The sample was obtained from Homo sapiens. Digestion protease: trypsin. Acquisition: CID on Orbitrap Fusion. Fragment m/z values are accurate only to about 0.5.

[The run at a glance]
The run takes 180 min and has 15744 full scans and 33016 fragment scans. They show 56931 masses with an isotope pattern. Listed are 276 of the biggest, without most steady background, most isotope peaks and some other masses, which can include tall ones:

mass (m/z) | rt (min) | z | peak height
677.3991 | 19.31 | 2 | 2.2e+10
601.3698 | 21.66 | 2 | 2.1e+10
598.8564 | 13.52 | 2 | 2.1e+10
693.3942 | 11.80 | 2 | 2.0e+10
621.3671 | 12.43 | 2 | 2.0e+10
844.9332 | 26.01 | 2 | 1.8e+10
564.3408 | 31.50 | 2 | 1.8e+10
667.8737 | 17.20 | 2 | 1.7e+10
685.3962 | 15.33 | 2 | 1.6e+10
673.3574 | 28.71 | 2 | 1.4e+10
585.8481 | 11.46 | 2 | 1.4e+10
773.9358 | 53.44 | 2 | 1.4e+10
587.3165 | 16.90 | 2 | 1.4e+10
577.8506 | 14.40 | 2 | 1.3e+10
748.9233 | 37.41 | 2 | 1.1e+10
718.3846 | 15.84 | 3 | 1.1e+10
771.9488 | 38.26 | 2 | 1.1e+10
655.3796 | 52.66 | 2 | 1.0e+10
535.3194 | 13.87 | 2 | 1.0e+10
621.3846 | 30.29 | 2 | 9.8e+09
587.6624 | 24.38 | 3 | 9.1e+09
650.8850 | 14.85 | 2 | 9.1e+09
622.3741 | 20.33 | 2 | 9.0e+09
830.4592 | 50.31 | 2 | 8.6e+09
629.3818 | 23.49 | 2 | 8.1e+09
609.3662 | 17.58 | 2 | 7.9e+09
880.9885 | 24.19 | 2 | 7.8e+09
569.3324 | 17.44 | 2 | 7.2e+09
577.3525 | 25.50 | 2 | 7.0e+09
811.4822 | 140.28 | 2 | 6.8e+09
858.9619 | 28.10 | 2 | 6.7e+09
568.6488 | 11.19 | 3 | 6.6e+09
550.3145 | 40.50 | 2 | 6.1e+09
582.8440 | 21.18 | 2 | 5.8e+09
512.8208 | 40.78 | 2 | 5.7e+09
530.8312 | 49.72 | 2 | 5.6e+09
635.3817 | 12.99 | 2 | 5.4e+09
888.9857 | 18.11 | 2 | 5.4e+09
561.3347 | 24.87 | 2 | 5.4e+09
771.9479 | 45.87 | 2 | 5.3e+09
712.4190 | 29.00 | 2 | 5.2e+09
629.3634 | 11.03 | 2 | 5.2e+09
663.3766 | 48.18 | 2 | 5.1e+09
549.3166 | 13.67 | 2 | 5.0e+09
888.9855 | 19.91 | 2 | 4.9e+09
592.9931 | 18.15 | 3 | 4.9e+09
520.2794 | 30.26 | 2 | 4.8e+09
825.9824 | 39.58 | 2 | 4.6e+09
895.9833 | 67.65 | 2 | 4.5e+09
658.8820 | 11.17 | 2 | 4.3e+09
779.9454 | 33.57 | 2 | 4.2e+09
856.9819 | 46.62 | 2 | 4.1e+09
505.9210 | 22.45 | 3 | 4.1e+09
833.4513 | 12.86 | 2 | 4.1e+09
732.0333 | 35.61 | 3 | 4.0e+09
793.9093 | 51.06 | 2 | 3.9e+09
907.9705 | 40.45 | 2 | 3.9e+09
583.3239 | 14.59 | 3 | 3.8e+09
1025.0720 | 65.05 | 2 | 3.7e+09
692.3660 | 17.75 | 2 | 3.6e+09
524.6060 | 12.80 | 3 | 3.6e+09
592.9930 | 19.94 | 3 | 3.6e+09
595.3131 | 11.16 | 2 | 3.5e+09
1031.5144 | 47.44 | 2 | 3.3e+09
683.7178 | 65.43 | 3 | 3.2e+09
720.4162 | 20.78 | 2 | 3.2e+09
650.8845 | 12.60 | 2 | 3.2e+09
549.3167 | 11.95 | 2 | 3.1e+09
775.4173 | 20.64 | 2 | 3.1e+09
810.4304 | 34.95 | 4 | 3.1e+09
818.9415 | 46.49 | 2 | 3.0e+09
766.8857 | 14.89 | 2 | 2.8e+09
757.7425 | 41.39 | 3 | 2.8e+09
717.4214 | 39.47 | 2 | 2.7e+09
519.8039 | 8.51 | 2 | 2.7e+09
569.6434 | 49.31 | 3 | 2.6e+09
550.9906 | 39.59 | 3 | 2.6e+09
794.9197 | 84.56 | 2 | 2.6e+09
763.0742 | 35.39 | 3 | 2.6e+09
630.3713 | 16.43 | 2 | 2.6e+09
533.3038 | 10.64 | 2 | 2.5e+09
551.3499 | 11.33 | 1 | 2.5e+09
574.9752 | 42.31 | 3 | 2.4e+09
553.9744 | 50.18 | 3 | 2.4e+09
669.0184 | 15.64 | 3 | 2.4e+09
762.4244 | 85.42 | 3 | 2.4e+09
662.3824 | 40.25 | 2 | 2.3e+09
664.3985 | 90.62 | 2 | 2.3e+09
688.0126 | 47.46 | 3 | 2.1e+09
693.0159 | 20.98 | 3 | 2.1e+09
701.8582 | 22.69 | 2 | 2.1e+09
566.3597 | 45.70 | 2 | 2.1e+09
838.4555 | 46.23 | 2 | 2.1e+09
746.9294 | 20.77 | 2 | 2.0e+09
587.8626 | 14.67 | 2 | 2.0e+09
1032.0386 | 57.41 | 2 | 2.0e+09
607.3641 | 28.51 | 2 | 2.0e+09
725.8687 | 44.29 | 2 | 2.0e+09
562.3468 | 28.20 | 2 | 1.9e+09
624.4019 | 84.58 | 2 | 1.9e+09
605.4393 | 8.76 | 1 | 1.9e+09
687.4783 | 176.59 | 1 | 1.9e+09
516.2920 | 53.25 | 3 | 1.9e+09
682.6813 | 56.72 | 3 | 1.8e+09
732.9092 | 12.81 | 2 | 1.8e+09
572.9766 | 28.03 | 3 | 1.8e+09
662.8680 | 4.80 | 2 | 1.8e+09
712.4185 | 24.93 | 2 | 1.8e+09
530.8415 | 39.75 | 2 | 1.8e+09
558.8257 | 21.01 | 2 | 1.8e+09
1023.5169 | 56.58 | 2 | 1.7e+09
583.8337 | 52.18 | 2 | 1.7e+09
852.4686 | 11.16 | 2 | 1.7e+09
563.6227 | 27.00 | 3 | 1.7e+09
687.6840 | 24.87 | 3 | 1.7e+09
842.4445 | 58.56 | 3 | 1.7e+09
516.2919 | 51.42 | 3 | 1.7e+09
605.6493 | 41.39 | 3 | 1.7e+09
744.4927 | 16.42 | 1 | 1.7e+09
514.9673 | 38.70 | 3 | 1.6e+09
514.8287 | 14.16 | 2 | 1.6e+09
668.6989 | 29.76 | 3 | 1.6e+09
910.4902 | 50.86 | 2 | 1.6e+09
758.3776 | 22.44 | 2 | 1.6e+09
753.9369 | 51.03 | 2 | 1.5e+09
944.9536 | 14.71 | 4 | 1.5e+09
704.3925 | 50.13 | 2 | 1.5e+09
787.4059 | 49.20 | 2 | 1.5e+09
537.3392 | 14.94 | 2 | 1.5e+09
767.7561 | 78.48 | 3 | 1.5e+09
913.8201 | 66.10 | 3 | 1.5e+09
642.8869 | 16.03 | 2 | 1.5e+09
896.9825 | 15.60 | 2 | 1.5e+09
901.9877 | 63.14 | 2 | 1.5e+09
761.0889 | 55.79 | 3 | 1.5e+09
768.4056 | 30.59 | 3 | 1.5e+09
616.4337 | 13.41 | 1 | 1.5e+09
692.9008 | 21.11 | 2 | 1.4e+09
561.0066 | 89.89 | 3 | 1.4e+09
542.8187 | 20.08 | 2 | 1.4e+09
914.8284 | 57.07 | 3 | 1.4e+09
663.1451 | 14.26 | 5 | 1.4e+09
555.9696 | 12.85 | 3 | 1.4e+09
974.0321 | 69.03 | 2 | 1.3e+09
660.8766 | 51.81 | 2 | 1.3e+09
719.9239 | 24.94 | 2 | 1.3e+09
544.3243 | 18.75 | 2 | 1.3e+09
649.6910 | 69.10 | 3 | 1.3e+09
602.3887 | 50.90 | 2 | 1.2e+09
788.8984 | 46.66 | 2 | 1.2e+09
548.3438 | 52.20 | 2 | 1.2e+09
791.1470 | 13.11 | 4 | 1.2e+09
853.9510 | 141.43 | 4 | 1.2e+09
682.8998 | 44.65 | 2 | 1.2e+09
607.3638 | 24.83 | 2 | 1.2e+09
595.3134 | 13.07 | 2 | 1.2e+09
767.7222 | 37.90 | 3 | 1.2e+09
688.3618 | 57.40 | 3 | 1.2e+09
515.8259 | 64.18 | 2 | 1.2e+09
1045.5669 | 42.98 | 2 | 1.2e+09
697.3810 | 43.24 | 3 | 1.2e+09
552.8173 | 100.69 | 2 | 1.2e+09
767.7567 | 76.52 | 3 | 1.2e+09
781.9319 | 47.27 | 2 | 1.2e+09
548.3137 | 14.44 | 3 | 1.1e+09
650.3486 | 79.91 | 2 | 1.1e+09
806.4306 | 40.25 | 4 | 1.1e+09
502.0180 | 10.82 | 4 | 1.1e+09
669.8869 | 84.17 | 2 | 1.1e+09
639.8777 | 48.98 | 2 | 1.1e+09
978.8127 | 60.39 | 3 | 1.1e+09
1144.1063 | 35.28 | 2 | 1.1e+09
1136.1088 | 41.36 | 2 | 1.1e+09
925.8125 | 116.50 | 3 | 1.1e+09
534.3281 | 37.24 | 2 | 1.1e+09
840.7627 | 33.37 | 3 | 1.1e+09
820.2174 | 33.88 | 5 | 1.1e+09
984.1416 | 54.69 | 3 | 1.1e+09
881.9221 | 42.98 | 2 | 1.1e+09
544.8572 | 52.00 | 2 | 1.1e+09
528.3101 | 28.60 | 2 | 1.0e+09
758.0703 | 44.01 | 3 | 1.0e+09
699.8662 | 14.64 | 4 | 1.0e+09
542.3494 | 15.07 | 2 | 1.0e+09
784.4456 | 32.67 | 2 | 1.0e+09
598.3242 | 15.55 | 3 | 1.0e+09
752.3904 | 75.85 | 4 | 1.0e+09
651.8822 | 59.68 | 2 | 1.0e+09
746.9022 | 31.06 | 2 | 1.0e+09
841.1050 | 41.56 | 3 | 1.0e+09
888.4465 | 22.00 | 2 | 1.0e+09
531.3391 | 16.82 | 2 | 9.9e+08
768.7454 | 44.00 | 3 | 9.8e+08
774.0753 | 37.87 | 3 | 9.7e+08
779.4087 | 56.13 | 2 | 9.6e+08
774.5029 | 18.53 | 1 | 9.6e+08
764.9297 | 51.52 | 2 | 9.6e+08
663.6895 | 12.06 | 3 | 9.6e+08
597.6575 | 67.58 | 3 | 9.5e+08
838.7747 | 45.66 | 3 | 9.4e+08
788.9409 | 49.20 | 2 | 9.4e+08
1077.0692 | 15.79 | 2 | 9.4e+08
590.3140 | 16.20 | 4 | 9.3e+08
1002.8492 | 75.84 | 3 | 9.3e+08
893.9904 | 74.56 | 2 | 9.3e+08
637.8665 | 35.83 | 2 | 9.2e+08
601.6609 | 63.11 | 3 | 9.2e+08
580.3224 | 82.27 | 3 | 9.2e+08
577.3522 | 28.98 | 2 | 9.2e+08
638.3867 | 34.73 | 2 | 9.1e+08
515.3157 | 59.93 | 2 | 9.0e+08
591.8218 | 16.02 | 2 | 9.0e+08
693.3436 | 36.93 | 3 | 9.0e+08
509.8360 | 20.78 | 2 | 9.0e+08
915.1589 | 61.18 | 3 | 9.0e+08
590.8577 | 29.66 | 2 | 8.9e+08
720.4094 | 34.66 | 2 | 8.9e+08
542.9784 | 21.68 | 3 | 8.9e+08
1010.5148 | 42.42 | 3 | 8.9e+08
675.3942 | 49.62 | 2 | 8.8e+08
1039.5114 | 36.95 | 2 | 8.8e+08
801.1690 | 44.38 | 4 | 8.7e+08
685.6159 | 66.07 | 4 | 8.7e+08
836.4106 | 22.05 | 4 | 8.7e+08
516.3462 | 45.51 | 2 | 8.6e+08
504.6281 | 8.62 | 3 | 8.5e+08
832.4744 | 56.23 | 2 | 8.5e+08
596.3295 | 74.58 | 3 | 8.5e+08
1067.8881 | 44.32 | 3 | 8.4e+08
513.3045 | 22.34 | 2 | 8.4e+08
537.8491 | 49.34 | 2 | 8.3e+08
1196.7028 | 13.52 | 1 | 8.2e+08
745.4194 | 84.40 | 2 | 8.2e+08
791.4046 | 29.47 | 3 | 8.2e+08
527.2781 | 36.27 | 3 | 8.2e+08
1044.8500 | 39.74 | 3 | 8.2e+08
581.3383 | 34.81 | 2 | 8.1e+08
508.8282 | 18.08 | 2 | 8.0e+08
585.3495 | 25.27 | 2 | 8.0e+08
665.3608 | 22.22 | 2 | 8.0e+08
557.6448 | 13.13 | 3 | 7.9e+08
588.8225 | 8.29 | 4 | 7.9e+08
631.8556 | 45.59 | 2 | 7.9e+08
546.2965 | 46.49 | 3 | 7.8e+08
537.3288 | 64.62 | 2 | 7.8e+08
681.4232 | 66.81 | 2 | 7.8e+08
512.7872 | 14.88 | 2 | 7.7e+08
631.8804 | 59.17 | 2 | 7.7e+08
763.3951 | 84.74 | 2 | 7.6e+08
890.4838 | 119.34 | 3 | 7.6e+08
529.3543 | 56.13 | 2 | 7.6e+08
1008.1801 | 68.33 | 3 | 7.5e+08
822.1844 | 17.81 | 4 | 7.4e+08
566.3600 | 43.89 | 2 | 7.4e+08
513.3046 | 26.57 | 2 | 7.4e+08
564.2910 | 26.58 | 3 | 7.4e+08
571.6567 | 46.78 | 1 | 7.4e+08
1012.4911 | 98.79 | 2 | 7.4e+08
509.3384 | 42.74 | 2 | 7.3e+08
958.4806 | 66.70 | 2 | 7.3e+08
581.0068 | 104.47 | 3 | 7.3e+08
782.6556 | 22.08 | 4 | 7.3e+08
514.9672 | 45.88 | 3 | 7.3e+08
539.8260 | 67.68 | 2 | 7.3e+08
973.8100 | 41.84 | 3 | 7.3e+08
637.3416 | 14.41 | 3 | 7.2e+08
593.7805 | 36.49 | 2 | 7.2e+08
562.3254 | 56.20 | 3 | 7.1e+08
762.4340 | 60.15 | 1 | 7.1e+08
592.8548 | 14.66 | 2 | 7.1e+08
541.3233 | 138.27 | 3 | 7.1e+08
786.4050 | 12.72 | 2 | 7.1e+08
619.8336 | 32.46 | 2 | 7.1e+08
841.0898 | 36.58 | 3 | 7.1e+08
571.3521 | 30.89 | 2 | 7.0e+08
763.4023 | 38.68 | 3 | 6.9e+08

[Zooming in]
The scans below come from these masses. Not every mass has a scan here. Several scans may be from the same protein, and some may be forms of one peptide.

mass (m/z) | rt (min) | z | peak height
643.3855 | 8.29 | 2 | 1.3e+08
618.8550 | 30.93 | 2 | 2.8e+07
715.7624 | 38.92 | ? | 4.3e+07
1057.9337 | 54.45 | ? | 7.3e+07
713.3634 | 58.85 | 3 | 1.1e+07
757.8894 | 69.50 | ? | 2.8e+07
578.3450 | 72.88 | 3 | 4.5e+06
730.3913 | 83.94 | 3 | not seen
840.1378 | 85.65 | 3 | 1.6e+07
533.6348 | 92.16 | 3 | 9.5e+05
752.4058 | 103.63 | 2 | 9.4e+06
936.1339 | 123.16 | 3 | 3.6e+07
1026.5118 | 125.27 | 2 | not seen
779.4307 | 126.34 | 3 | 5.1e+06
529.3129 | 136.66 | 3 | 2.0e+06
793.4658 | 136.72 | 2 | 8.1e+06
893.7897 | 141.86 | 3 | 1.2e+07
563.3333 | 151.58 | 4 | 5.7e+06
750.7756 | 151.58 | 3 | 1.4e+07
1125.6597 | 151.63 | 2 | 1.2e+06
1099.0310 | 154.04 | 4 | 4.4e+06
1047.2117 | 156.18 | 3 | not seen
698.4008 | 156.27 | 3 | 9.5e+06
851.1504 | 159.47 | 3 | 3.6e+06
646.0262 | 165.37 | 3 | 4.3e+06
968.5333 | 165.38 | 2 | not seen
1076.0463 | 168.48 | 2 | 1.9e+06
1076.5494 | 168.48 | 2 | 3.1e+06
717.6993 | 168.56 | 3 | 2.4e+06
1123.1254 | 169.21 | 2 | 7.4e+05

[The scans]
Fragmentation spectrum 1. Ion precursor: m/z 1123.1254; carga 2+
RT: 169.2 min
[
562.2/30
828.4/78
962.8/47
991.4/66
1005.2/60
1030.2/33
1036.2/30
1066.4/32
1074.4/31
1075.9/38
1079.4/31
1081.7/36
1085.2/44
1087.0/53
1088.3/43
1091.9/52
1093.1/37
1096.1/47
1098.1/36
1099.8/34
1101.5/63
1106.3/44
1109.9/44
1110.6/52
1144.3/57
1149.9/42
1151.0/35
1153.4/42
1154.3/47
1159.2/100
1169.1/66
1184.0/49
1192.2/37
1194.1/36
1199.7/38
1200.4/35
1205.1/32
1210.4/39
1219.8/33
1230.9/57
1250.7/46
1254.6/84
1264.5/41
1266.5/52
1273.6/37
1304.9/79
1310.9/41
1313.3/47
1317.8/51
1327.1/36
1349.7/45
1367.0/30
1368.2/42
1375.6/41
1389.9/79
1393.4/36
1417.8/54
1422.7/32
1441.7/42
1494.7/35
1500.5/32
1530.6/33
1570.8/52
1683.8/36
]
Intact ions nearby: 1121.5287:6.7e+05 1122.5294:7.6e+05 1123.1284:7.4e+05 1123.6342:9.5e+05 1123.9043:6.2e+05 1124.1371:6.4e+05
Interpreted peaks:
  562.2 y3
  828.4 b5
  991.4 b6
  1254.6 y9
  1417.8 y10
  1441.7 b10
  1570.8 b11
  1683.8 b12
Peptide matches:
1) (tmt)-QVEELYHSLLELGEK(tmt), very high

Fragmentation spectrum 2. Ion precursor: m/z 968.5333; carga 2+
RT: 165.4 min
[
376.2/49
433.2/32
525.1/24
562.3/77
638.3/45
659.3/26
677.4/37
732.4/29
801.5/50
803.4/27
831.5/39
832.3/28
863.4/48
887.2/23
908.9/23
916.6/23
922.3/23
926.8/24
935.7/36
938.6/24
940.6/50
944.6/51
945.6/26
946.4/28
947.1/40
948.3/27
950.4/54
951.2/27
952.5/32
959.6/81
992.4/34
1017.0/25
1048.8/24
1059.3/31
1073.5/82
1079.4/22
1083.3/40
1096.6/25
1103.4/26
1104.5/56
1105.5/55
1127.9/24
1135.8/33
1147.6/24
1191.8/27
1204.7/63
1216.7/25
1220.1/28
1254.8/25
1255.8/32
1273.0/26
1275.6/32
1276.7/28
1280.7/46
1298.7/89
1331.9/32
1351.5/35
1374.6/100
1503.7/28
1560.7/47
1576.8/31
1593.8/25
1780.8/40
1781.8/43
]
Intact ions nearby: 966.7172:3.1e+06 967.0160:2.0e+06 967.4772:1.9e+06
Interpreted peaks:
  376.2 y1
  433.2 y2
  562.3 y3
  659.3 y4-H2O
  677.4 y4
  732.4 b4
  803.4 a5
  831.5 b5
  863.4 y5
  916.6 a6
  944.6 b6
  945.6 b6 iso1
  959.6 precursor-H2O^2
  992.4 y6
  1073.5 b7
  1105.5 y7
  1204.7 y8
  1374.6 b9
  1503.7 b10
  1560.7 b11
  1593.8 y11
Peptide matches:
1) (tmt)-IQNFVLEWDEGK(tmt), very high

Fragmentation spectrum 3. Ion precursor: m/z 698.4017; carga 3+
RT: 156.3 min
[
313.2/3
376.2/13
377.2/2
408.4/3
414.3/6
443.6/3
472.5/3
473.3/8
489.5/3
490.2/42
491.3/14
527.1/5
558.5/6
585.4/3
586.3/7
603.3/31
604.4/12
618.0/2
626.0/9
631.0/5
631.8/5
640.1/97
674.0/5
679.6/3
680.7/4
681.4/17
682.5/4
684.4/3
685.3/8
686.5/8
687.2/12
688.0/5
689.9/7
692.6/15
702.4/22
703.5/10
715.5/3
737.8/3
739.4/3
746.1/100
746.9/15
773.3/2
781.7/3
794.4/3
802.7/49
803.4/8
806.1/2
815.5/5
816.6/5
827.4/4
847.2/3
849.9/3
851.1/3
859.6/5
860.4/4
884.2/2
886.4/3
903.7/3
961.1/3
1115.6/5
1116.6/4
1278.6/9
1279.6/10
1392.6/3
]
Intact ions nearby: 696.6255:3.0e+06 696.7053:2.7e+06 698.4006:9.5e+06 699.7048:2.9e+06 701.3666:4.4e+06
Interpreted peaks:
  376.2 y1
  377.2 y1 iso1
  490.2 y2
  491.3 y2 iso1
  558.5 b8^2
  585.4 y3-H2O
  603.3 y3
  640.1 b9^2
  684.4 y4-H2O
  687.2 b10-H2O^2
  692.6 precursor-H2O^3
  702.4 y4
  703.5 y4 iso1
  739.4 b5-H2O
  746.1 b11^2
  802.7 b12^2
  815.5 y5
  859.6 b13^2
  886.4 b6
  1115.6 b8
  1116.6 b8 iso1
  1278.6 b9
Peptide matches:
1) (tmt)-ILDSVEDNYIVLNK(tmt), very high

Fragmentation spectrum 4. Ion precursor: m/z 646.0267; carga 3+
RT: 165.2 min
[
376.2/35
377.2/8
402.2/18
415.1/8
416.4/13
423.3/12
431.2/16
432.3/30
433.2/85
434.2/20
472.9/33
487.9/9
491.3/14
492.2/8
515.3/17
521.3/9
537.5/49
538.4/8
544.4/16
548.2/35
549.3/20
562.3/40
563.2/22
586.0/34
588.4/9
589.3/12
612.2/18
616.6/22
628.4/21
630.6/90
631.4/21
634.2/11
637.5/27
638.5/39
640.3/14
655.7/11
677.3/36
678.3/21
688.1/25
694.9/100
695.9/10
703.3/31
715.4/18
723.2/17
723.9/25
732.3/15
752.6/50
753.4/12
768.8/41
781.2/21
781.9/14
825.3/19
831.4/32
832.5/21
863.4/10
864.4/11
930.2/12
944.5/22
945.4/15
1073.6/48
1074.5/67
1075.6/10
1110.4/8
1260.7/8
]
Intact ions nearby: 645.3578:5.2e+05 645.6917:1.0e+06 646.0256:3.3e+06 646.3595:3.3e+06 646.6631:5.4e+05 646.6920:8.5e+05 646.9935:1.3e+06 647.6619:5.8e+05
Same neutral mass as scan 2, in a different charge state and at about the same time. Recurring here: scan 2's b5, b6, b7, y1, y2, y3, y4 and y5.
Interpreted peaks:
  376.2 y1
  377.2 y1 iso1
  415.1 y2-H2O
  432.3 y5^2
  433.2 y2
  434.2 y2 iso1
  472.9 b6^2
  487.9 y6-H2O^2
  537.5 b7^2
  562.3 y3
  630.6 b8^2
  677.3 y4
  678.3 y4 iso1
  688.1 b9^2
  732.3 b4
  752.6 b10^2
  831.4 b5
  832.5 b5 iso1
  863.4 y5
  944.5 b6
  945.4 b6 iso1
  1073.6 b7
Peptide matches:
1) (tmt)-IQNFVLEWDEGK(tmt), very high

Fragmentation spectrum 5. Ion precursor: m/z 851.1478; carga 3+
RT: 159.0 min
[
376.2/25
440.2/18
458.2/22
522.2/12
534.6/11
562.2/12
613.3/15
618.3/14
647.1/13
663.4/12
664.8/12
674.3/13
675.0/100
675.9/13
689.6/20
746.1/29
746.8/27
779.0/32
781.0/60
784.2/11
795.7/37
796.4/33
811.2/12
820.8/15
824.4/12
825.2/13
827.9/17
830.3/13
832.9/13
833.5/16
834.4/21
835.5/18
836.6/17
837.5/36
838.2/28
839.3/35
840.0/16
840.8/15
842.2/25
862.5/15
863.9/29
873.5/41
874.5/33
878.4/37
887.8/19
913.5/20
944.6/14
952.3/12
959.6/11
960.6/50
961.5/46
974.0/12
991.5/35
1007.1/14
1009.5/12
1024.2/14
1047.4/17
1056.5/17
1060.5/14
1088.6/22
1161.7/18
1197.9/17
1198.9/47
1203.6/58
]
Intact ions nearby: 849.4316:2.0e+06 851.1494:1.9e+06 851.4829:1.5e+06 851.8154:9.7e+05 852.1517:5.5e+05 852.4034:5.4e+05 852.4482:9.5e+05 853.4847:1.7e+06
Interpreted peaks:
  376.2 y1
  440.2 b2-H2O or y5^2
  458.2 b2
  674.3 b4-H2O
  675.0 y7^2
  781.0 y9^2
  837.5 b11^2
  862.5 b6
  878.4 y5
  959.6 b13^2
  974.0 y13^2
  991.5 b7
  1024.2 b14^2
  1088.6 b15^2 or b8
  1203.6 b9
Peptide matches:
1) (tmt)-LDFSGIEPDIK(tmt)PFEEK(tmt), very high

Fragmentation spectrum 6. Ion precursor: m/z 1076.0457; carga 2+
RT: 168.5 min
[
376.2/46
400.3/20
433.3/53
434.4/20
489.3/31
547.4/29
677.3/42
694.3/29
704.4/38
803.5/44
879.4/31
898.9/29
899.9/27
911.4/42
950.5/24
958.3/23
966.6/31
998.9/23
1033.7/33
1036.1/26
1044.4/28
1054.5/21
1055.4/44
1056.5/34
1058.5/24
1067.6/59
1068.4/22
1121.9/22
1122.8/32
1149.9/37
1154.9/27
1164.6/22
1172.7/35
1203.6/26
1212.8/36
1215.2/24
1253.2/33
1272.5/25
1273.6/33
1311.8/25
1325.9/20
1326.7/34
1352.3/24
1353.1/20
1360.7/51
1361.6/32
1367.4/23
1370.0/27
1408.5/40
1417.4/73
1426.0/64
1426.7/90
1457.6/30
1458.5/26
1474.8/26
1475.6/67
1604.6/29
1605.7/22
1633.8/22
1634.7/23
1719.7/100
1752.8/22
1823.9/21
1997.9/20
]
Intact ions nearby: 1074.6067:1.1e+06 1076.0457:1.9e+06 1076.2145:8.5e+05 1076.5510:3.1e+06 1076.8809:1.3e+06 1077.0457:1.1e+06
Interpreted peaks:
  376.2 y1
  400.3 b2
  433.3 y2
  434.4 y2 iso1
  547.4 b3
  677.3 y4
  694.3 b4
  879.4 b6
  1215.2 y8
  1272.5 y9
  1457.6 y11
  1458.5 y11 iso1
  1474.8 b11
  1604.6 y12
  1605.7 y12 iso1
Peptide matches:
1) (tmt)-VAFFGQGFFEDEDGK(tmt), very high

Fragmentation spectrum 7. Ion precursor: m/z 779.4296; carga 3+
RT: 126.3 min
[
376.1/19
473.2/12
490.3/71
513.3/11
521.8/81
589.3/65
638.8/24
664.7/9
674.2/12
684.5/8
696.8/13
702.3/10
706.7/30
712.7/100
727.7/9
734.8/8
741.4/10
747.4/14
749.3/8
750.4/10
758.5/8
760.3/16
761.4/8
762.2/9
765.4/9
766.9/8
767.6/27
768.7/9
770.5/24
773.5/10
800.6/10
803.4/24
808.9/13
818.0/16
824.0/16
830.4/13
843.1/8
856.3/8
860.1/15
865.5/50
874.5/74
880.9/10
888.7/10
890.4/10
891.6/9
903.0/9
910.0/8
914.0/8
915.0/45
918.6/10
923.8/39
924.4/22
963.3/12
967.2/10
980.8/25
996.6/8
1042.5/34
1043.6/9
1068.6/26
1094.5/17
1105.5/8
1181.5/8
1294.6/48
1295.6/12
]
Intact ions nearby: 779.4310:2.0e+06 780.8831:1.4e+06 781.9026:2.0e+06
Interpreted peaks:
  376.1 y1
  473.2 y2-NH3 or y6^2
  490.3 y2
  521.8 y7^2
  589.3 y3
  638.8 b13-H2O^2
  684.5 y4-H2O
  696.8 b14^2
  702.3 y4
  712.7 y18^3
  747.4 a8
  773.5 precursor-H2O^3
  808.9 b16-H2O^2
  818.0 b16^2
  830.4 y5
  865.5 b17-H2O^2
  874.5 b17^2
  915.0 b18-H2O^2
  923.8 b18^2
  963.3 y16^2
  1042.5 y7
  1043.6 y7 iso1
  1068.6 y18^2
  1094.5 b11
  1181.5 b12
  1294.6 b13
  1295.6 b13 iso1
Peptide matches:
1) TVPLAGHVGFDSLPDQLVNK(tmt), very high

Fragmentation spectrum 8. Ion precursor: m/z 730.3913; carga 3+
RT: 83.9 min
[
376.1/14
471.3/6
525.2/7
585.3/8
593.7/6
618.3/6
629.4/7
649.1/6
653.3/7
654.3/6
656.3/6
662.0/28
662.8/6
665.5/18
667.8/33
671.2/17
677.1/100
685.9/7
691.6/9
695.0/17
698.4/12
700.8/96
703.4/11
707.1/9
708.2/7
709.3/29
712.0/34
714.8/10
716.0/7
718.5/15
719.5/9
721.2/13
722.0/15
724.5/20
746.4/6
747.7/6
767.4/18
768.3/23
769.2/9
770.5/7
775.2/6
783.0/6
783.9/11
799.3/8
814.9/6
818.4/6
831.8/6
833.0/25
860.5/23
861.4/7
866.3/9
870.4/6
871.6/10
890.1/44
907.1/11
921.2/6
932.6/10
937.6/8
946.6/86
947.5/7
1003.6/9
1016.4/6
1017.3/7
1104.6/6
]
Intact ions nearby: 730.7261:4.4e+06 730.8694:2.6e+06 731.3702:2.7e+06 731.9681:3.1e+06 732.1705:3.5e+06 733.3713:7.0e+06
Interpreted peaks:
  471.3 b3
  525.2 y5
  618.3 b4
  665.5 y12^2
  677.1 b16^3
  700.8 b17^3
  712.0 b11^2
  724.5 precursor-H2O^3
  746.4 b5
  767.4 y7
  768.3 b12^2
  833.0 b13^2
  860.5 b6
  861.4 b6 iso1
  866.3 y8
  890.1 b14^2
  937.6 b15-H2O^2
  946.6 b15^2
  1003.6 y9
  1104.6 y10
Peptide matches:
1) (tmt)-AVAFQNPQTHVIENLHAA, very high

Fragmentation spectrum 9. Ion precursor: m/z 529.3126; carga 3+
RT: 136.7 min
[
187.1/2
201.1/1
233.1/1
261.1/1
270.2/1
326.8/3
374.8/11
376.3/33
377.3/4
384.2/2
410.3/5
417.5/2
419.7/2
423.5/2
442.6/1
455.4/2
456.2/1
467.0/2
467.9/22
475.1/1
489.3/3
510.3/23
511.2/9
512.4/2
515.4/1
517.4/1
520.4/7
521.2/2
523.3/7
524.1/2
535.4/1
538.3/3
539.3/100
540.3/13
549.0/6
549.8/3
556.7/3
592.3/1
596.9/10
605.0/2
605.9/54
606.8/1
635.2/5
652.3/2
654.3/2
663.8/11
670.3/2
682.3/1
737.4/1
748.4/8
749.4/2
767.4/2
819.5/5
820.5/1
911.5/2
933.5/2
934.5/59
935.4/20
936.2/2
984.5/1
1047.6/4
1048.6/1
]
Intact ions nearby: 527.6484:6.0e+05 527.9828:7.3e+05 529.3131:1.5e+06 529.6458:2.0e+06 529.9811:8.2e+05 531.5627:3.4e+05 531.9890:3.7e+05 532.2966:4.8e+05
Interpreted peaks:
  326.8 y3^2
  374.8 b4^2
  376.3 y1
  377.3 y1 iso1
  384.2 y4^2
  410.3 b5^2
  467.9 b6^2
  539.3 y2
  540.3 y2 iso1
  596.9 b8-H2O^2
  605.9 b8^2
  652.3 y3
  748.4 b4
  767.4 y4
  819.5 b5
  820.5 b5 iso1
  934.5 b6
  935.4 b6 iso1
  1047.6 b7
  1048.6 b7 iso1
Peptide matches:
1) (tmt)-YELIADIYK(tmt), very high

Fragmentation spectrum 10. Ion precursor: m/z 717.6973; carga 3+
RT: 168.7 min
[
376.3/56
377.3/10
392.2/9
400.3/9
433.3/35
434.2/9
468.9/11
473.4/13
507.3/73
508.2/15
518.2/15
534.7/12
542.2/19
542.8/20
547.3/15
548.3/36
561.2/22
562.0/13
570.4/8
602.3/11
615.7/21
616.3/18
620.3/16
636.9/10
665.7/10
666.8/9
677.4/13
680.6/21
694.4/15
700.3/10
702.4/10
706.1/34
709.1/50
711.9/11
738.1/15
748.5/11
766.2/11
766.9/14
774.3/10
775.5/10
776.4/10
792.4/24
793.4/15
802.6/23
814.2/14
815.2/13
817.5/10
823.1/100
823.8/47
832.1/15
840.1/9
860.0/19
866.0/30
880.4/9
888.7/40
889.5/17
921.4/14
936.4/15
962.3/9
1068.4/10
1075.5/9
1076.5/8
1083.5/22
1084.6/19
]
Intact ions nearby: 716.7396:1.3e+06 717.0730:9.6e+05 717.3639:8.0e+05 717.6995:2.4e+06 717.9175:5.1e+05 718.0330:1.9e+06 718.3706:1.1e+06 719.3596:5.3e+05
The same neutral mass as scan 6, at another charge and at about the same time. Recurring here: that scan's b2, b3, b4, y1, y2 and y4.
Interpreted peaks:
  376.3 y1
  377.3 y1 iso1
  400.3 b2
  433.3 y2
  434.2 y2 iso1
  468.9 b7^2
  534.7 y7^2
  542.2 b8^2
  547.3 b3
  548.3 y3
  636.9 y9^2
  677.4 y4
  680.6 b10^2
  694.4 b4
  711.9 precursor-H2O^3
  738.1 b11^2
  792.4 y5
  793.4 y5 iso1
  802.6 b12^2
  860.0 b13^2
  888.7 b14^2
  921.4 y6
  936.4 b7
  1068.4 y7
  1083.5 b8
  1084.6 b8 iso1
Peptide matches:
1) (tmt)-VAFFGQGFFEDEDGK(tmt), very high

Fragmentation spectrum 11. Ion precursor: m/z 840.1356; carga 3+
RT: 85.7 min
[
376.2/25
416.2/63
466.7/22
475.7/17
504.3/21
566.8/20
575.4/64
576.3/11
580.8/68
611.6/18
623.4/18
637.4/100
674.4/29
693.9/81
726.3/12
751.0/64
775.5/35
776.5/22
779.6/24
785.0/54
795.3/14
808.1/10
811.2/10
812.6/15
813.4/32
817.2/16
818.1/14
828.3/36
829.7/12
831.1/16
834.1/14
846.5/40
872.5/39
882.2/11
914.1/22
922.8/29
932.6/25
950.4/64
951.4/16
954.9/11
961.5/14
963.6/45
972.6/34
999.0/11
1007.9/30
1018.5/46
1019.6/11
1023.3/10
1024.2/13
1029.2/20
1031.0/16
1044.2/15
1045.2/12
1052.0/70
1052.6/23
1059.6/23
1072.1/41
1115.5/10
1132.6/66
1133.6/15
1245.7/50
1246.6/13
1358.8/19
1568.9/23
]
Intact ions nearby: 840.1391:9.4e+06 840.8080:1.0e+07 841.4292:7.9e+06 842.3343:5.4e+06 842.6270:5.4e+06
Interpreted peaks:
  376.2 y1
  416.2 b2
  475.7 b8^2
  504.3 y2
  566.8 y9^2
  575.4 y3
  576.3 y3 iso1
  580.8 b10^2
  623.4 y10^2
  637.4 b11^2
  674.4 y4
  693.9 b12^2
  726.3 b6
  751.0 b13^2
  775.5 y5
  776.5 y5 iso1
  779.6 b14^2
  785.0 y13^2
  813.4 b7
  834.1 precursor-H2O^3
  846.5 y6
  872.5 b16^2
  914.1 b17-H2O^2
  932.6 y16^2
  950.4 b8
  951.4 b8 iso1
  961.5 y7
  963.6 b18-H2O^2
  972.6 b18^2
  999.0 b19-H2O^2
  1007.9 b19^2
  1018.5 y8
  1019.6 y8 iso1
  1052.0 y19^2
  1072.1 b20^2
  1115.5 y9-NH3
  1132.6 y9
  1133.6 y9 iso1
  1245.7 y10
  1246.6 y10 iso1
  1358.8 y11
  1568.9 y13
Peptide matches:
1) (tmt)-ADPAAASHPLLLNGDATVAQK(tmt), very high

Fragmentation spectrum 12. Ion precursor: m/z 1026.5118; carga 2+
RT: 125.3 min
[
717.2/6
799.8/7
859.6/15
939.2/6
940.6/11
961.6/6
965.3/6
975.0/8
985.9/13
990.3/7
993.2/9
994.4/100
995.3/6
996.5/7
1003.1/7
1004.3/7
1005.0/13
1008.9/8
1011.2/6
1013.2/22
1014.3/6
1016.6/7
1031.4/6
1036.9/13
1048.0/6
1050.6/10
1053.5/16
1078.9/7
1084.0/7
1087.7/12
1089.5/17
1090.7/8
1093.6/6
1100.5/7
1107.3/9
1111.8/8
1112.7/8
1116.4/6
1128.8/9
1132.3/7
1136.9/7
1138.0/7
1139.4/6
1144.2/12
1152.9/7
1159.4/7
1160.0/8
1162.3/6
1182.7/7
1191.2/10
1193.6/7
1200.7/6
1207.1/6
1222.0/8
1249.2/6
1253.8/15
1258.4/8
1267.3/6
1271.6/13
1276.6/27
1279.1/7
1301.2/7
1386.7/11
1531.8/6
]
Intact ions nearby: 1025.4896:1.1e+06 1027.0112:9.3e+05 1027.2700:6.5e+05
Interpreted peaks:
  859.6 y12-H2O^2
  940.6 y5
  1087.7 y6
  1182.7 y7-H2O
  1200.7 y7
  1253.8 y8-H2O
  1271.6 y8
  1386.7 y9
Peptide matches:
1) (tmt)-SM(ox)SDDALFTYWNK(tmt), high

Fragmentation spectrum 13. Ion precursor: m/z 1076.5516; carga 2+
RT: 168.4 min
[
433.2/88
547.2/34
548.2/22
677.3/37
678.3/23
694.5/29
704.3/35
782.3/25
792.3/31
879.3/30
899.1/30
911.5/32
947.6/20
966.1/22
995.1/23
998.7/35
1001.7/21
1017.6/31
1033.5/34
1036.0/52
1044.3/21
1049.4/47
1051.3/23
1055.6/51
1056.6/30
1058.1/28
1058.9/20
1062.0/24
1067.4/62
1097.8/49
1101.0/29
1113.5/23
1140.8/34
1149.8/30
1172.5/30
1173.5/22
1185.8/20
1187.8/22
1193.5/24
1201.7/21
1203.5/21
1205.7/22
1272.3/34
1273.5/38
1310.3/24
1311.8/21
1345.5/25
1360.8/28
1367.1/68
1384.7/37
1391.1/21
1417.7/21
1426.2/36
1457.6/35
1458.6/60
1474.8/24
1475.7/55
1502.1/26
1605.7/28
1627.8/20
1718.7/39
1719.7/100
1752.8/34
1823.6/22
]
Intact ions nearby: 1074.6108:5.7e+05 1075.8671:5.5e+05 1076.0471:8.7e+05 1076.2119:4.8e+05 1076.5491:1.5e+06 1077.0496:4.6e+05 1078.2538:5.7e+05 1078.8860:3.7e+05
Interpreted peaks:
  433.2 y2
  547.2 b3
  548.2 y3
  677.3 y4
  694.5 b4
  792.3 y5
  879.3 b6
  1067.4 precursor-H2O^2
  1272.3 y9
  1457.6 y11
  1718.7 b13
Peptide matches:
1) (tmt)-VAFFGQGFFEDEDGK(tmt) as its M+1 isotope, low
2) (tmt)-VAFFGQ(deam)GFFEDEDGK(tmt), very low
Either deamidation, or the instrument picked a heavier isotope.

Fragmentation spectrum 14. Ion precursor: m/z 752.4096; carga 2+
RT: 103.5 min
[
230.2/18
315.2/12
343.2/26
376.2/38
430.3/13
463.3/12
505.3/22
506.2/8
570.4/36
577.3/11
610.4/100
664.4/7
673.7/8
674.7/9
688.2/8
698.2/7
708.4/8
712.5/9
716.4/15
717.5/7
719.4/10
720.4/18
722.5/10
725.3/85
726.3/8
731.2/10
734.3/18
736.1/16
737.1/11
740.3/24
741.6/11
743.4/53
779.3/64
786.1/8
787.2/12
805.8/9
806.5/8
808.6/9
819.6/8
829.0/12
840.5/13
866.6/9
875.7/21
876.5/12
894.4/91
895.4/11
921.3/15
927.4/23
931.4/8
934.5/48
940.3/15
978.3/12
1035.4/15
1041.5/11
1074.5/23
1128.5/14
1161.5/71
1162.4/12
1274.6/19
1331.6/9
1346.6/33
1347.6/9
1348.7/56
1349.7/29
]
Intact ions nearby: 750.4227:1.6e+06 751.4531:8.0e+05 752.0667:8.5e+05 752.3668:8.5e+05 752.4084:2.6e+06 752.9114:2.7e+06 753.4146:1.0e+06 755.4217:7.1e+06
Interpreted peaks:
  315.2 a1
  343.2 b1
  376.2 y1
  430.3 b2
  463.3 y2
  577.3 b3
  610.4 y3
  664.4 b4
  708.4 y4-NH3
  725.3 y4
  726.3 y4 iso1
  743.4 precursor-H2O^2
  779.3 b5
  840.5 y5
  894.4 b6
  895.4 b6 iso1
  927.4 y6
  1041.5 b7
  1074.5 y7
  1128.5 b8
  1161.5 y8
  1162.4 y8 iso1
Peptide matches:
1) (tmt)-ISFSDDFSK(tmt), very high

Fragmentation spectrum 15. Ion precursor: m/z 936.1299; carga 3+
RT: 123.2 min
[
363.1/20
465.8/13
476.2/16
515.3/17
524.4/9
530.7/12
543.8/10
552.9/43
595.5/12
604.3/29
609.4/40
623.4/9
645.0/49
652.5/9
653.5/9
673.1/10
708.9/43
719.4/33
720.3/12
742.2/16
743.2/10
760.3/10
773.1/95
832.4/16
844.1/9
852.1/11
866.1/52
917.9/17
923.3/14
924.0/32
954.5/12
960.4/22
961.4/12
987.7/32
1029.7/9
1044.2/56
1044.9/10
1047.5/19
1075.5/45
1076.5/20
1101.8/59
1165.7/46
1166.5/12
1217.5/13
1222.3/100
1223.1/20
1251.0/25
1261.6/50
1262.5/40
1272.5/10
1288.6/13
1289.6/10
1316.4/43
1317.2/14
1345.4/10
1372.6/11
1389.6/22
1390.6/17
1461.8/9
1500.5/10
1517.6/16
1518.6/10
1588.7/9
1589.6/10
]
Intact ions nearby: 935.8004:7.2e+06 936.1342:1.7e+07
Interpreted peaks:
  363.1 y3
  476.2 y4
  524.4 b7^2
  552.9 b8^2
  604.3 y5
  609.4 b9^2
  623.4 b3
  645.0 b10^2
  708.9 b11^2
  719.4 y6
  720.3 y6 iso1
  742.2 b4-H2O
  743.2 b4-H2O iso1
  760.3 b4
  773.1 b12^2
  832.4 y7
  866.1 b13^2
  923.3 b14^2
  960.4 y8
  961.4 y8 iso1
  987.7 b15^2
  1044.2 b16^2
  1047.5 b7
  1075.5 y9
  1076.5 y9 iso1
  1101.8 b17^2
  1165.7 b18^2
  1217.5 b9
  1222.3 b19^2
  1251.0 b20^2
  1261.6 y10
  1262.5 y10 iso1
  1288.6 b10
  1289.6 b10 iso1
  1316.4 b21^2
  1372.6 y11-NH3
  1389.6 y11
  1390.6 y11 iso1
  1517.6 y12
  1518.6 y12 iso1
  1588.7 y13
  1589.6 y13 iso1
Peptide matches:
1) (tmt)-YTEHSTVGLAQQWDQLDQLGMR as its M+1 isotope, high

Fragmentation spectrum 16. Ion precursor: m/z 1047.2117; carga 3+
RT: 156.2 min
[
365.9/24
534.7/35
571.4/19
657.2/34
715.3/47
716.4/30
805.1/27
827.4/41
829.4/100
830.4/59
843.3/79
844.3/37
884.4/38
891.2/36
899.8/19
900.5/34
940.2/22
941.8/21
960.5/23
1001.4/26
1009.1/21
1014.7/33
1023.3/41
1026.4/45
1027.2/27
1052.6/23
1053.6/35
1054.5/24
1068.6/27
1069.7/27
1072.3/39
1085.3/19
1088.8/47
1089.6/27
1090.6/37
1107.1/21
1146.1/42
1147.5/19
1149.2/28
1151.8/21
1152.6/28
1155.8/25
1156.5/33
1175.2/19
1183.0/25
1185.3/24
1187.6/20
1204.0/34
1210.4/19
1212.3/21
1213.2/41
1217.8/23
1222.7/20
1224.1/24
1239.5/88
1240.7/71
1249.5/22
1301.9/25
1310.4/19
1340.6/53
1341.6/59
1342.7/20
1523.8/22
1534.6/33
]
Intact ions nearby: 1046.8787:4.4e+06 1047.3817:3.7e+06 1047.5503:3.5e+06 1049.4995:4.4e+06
Interpreted peaks:
  715.3 y4
  829.4 y5
  830.4 y5 iso1
  843.3 b6
  844.3 b6 iso1
  899.8 y14^2
  960.5 y6
  1026.4 b16^2
  1053.6 b8
  1088.8 y8
  1089.6 y8 iso1
  1155.8 b19^2
  1175.2 y19-H2O^2
  1222.7 b9-NH3
  1239.5 b9
  1240.7 b9 iso1
  1340.6 b10
Peptide matches:
1) (tmt)-SPETQAPLWTPEEINQGAMNPLEK(tmt) as its M+1 isotope, low
2) (tmt)-SPETQAPLWTPEEINQ(deam)GAMNPLEK(tmt), very low
3) (tmt)-SPETQAPLWTPEEIN(deam)QGAMNPLEK(tmt), very low

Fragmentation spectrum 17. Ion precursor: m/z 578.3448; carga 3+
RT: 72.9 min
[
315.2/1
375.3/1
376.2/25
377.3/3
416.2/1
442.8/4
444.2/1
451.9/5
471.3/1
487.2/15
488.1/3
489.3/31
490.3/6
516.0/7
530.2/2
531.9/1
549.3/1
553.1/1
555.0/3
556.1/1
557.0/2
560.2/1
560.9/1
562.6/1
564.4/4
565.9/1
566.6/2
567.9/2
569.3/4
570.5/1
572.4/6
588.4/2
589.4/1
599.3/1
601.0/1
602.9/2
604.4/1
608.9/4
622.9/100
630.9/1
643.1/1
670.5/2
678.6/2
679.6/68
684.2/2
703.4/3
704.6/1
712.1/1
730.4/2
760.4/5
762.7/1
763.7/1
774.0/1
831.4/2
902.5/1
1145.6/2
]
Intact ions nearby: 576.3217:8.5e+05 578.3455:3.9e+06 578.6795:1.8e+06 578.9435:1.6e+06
Interpreted peaks:
  376.2 y1
  377.3 y1 iso1
  487.2 b8^2
  489.3 y2
  490.3 y2 iso1
  516.0 b9^2
  564.4 b10-H2O^2
  572.4 precursor-H2O^3
  588.4 y3
  622.9 b11^2
  670.5 b12-H2O^2
  679.6 b12^2
  703.4 y4
  704.6 y4 iso1
  760.4 y5
Peptide matches:
1) (tmt)-TISQATAAGDVIK(tmt), very high

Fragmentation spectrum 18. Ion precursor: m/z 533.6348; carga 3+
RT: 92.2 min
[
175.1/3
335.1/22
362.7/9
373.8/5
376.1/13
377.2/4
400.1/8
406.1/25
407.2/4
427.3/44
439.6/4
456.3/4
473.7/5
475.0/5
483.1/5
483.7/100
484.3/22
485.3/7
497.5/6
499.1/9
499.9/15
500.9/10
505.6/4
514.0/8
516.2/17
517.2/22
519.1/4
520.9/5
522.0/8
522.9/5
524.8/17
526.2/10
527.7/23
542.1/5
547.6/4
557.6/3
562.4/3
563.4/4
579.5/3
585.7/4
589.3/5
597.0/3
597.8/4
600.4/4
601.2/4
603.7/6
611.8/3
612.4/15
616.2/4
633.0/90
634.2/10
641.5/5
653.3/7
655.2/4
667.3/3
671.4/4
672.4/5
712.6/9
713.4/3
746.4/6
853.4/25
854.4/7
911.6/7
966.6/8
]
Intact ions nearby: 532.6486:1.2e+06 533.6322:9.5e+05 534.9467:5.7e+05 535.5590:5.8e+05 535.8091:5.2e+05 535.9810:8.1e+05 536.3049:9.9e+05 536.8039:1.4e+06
Interpreted peaks:
  175.1 y1
  335.1 y2
  362.7 b6^2
  373.8 y6^2
  406.1 y3
  407.2 y3 iso1
  427.3 b7^2
  473.7 y8^2
  483.7 b8^2
  516.2 y4-H2O
  517.2 y4-NH3
  527.7 precursor-H2O^3
  616.2 y5-NH3
  633.0 b11^2
  653.3 b5
  712.6 b12^2
  746.4 y6
  853.4 b7
  854.4 b7 iso1
  966.6 b8
Peptide matches:
1) (tmt)-AALPAAELVQAC(cam)R, very high

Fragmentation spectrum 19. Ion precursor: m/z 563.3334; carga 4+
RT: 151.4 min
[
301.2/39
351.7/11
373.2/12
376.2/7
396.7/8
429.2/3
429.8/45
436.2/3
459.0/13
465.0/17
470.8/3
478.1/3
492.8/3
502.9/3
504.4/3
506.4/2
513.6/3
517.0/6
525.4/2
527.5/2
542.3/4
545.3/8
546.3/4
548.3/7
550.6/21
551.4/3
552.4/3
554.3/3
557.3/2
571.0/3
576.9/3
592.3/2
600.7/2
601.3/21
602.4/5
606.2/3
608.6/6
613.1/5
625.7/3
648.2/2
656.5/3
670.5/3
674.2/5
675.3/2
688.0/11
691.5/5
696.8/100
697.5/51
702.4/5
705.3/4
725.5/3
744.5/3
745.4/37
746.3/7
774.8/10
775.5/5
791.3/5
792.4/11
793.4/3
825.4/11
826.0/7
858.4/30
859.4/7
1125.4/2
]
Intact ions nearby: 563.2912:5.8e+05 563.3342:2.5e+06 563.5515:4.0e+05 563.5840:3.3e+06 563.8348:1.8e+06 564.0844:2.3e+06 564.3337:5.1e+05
Interpreted peaks:
  301.2 y3^2
  351.7 y4^2
  373.2 b5^2
  376.2 y1
  429.8 b6^2
  504.4 y2
  601.3 y3
  602.4 y3 iso1
  613.1 y9^2
  674.2 b4
  675.3 b4 iso1
  688.0 y11-H2O^2
  696.8 y11^2
  702.4 y4
  745.4 b5
  746.3 b5 iso1
  774.8 b13^2
  825.4 b14^2
  858.4 b6
  859.4 b6 iso1
Peptide matches:
1) (tmt)-DESLALPAVNPLVTPQK(tmt), very high

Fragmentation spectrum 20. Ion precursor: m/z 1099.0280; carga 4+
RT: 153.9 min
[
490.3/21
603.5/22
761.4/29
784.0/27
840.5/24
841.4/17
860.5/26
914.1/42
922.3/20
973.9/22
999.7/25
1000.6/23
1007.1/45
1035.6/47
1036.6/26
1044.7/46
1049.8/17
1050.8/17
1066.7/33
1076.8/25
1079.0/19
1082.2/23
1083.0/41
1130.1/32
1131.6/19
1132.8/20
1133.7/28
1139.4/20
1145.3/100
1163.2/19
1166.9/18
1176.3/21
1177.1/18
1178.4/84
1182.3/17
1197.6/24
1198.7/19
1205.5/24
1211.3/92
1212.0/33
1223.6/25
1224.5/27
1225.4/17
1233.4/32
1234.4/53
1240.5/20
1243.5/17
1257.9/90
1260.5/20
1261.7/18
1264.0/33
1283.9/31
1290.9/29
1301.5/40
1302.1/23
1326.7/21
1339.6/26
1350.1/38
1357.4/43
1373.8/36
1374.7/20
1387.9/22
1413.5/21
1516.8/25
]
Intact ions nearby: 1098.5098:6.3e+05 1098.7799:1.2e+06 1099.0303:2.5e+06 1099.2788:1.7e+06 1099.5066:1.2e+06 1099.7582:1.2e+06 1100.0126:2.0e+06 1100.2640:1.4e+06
Interpreted peaks:
  490.3 y2
  603.5 y3
  761.4 y5
  784.0 b11^2
  840.5 b12^2
  860.5 y6
  914.1 b13^2
  1049.8 b16^2
  1131.6 y9
  1145.3 b27^3
  1178.4 b28^3
  1197.6 y19^2
  1211.3 b18^2
  1240.5 b30^3
  1260.5 y10
  1261.7 y10 iso1
  1264.0 b31^3
  1283.9 y21^2
  1357.4 y22^2
  1373.8 y11
  1374.7 y11 iso1
Peptide matches:
1) (tmt)-GLAYC(cam)ETHYNQLFGDVC(cam)YN(deam)C(cam)SHVIEGDVVSALNK(tmt) as its M+1 isotope, low
2) (tmt)-GLAYC(cam)ETHYNQLFGDVC(cam)YNC(cam)SHVIEGDVVSALNK(tmt) as its M+2 isotope, very low
3) (tmt)-GLAYC(cam)ETHYN(deam)QLFGDVC(cam)YNC(cam)SHVIEGDVVSALNK(tmt) as its M+1 isotope, very low
Either deamidation, or the instrument picked a heavier isotope.

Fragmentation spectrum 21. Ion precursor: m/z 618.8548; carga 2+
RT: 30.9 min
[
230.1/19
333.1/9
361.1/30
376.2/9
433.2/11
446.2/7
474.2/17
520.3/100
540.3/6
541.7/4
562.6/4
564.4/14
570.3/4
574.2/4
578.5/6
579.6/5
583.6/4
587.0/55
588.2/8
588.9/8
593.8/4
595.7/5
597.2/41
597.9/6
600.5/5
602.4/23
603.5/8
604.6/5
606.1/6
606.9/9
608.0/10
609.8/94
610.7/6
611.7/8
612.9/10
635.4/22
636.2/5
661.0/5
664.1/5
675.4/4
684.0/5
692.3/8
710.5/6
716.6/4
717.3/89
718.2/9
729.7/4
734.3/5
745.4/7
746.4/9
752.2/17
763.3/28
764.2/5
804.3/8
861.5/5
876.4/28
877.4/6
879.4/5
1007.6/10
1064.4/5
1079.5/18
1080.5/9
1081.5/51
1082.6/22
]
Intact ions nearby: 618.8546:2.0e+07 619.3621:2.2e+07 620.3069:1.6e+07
Interpreted peaks:
  333.1 a1
  361.1 b1
  376.2 y1
  433.2 y2
  446.2 a2
  474.2 b2
  520.3 y3
  574.2 a3
  602.4 b3
  603.5 b3 iso1
  609.8 precursor-H2O^2
  635.4 y4
  717.3 b4
  718.2 b4 iso1
  745.4 y5-H2O
  746.4 y5-NH3
  763.3 y5
  764.2 y5 iso1
  804.3 b5
  861.5 b6
  876.4 y6
  877.4 y6 iso1
Peptide matches:
1) (tmt)-MIQDSGK(tmt), very high

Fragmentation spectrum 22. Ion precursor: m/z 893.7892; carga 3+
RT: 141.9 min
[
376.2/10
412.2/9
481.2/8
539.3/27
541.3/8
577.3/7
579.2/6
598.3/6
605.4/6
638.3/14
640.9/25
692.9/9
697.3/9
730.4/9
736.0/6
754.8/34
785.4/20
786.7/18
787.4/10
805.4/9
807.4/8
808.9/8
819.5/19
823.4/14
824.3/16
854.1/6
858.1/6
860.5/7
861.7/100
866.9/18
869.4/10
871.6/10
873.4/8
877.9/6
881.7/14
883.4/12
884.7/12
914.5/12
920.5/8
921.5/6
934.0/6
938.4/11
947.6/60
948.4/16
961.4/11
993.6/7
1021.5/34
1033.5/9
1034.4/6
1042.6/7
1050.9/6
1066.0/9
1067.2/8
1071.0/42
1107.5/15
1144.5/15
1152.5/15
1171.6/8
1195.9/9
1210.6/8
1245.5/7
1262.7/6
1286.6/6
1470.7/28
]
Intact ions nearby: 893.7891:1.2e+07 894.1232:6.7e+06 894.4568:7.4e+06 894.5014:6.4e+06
Interpreted peaks:
  376.2 y1
  481.2 b7^2
  539.3 y2
  638.3 y3
  640.9 b10^2
  697.3 b11^2
  754.8 b12^2
  785.4 y4
  786.7 y11^2
  819.5 b13^2
  824.3 b6
  883.4 b14^2
  914.5 y5
  947.6 b15^2
  961.4 b7
  1021.5 b16^2
  1042.6 y6
  1071.0 b17^2
  1152.5 b18^2
  1171.6 y7
  1286.6 y8
Peptide matches:
1) (tmt)-VGFYGAHFGDLDEQEFVYK(tmt), very high

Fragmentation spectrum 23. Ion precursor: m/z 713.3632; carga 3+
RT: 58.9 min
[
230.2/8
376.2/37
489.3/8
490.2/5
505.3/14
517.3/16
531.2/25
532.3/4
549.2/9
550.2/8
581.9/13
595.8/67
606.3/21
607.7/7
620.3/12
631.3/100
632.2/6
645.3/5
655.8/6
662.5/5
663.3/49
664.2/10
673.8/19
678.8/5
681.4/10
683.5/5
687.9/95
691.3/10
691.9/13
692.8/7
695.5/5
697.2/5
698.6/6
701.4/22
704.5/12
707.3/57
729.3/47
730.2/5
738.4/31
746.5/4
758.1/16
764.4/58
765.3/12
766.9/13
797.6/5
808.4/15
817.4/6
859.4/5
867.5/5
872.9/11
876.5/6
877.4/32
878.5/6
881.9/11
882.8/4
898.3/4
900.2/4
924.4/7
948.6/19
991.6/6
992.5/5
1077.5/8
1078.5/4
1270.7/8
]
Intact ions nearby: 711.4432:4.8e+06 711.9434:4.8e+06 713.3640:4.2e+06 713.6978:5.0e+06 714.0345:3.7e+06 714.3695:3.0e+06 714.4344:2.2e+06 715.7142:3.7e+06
Interpreted peaks:
  376.2 y1
  505.3 y2
  531.2 b7^2
  595.8 b8^2
  606.3 y3
  631.3 b9^2
  645.3 y4-H2O
  663.3 y4
  664.2 y4 iso1
  678.8 b10-H2O^2
  687.9 b10^2
  707.3 b4
  729.3 b11-H2O^2
  738.4 b11^2
  758.1 b12-H2O^2
  764.4 y5
  765.3 y5 iso1
  766.9 b12^2
  808.4 b13-H2O^2
  817.4 b13^2
  859.4 y6-H2O
  867.5 b5
  872.9 b14-H2O^2
  877.4 y6
  878.5 y6 iso1
  881.9 b14^2
  898.3 y14^2
  924.4 b6
  948.6 y7
  1077.5 y8
  1078.5 y8 iso1
Peptide matches:
1) (tmt)-LFC(cam)GC(cam)GHEALTGTEK(tmt), very high

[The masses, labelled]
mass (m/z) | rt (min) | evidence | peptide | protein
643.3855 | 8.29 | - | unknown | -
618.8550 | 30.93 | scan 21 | (tmt)-MIQDSGK(tmt) | DOCK9
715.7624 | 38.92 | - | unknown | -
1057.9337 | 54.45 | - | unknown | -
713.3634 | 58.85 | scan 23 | (tmt)-LFC(cam)GC(cam)GHEALTGTEK(tmt) | PLP1
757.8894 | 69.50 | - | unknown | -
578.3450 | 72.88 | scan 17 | (tmt)-TISQATAAGDVIK(tmt) | UQCRC2
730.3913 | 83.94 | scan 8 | (tmt)-AVAFQNPQTHVIENLHAA | UQCRC2
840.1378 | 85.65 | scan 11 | (tmt)-ADPAAASHPLLLNGDATVAQK(tmt) | MX1
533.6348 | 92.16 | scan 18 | (tmt)-AALPAAELVQAC(cam)R | FBXO2
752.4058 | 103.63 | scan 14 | (tmt)-ISFSDDFSK(tmt) | RTN4
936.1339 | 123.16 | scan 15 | (tmt)-YTEHSTVGLAQQWDQLDQLGMR as its M+1 isotope | SPTAN1
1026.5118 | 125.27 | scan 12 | (tmt)-SM(ox)SDDALFTYWNK(tmt) | DOCK9
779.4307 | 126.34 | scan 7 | TVPLAGHVGFDSLPDQLVNK(tmt) | SEPTIN6
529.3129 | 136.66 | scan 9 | (tmt)-YELIADIYK(tmt) | DOCK9
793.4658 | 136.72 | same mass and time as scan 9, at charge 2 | (tmt)-YELIADIYK(tmt) | DOCK9
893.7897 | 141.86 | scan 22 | (tmt)-VGFYGAHFGDLDEQEFVYK(tmt) | DOCK6
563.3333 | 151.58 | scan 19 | (tmt)-DESLALPAVNPLVTPQK(tmt) | DOCK9
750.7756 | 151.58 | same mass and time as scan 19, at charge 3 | (tmt)-DESLALPAVNPLVTPQK(tmt) | DOCK9
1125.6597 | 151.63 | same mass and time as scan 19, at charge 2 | (tmt)-DESLALPAVNPLVTPQK(tmt) | DOCK9
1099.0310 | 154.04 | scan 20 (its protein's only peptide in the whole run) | (tmt)-GLAYC(cam)ETHYNQLFGDVC(cam)YN(deam)C(cam)SHVIEGDVVSALNK(tmt) as its M+1 isotope (uncertain) | LIMS2 (rests on one peptide)
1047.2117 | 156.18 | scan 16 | (tmt)-SPETQAPLWTPEEINQGAMNPLEK(tmt) as its M+1 isotope (modification uncertain) | NES
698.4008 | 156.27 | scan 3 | (tmt)-ILDSVEDNYIVLNK(tmt) | INSR
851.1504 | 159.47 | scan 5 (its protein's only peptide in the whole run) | (tmt)-LDFSGIEPDIK(tmt)PFEEK(tmt) | DOCK11 (rests on one peptide)
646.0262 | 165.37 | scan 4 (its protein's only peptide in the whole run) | (tmt)-IQNFVLEWDEGK(tmt) | FNDC3A (rests on one peptide)
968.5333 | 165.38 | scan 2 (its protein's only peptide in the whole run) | (tmt)-IQNFVLEWDEGK(tmt) | FNDC3A (rests on one peptide)
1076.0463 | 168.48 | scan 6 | (tmt)-VAFFGQGFFEDEDGK(tmt) | a variant or close relative of DOCK9
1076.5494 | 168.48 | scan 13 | (tmt)-VAFFGQGFFEDEDGK(tmt) as its M+1 isotope (uncertain) | a variant or close relative of DOCK9
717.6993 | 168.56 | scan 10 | (tmt)-VAFFGQGFFEDEDGK(tmt) | a variant or close relative of DOCK9
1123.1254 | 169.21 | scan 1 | (tmt)-QVEELYHSLLELGEK(tmt) | SPTAN1

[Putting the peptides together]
- Scans 1 and 15: 2 peptides of Spectrin alpha chain, non-erythrocytic 1 (SPTAN1, Q13813). These scans cover residues 1068-1082 and 2282-2303 of its 2472 residues.
- Scans 6, 9, 10, 12, 13, 19 and 21: 5 peptides of Dedicator of cytokinesis protein 9 (DOCK9, Q9BZ29) or of its close relatives.
- Scans 8 and 17: 2 peptides of Cytochrome b-c1 complex subunit 2, mitochondrial (UQCRC2, P22695). These scans cover residues 163-180 and 340-352 of its 453 residues.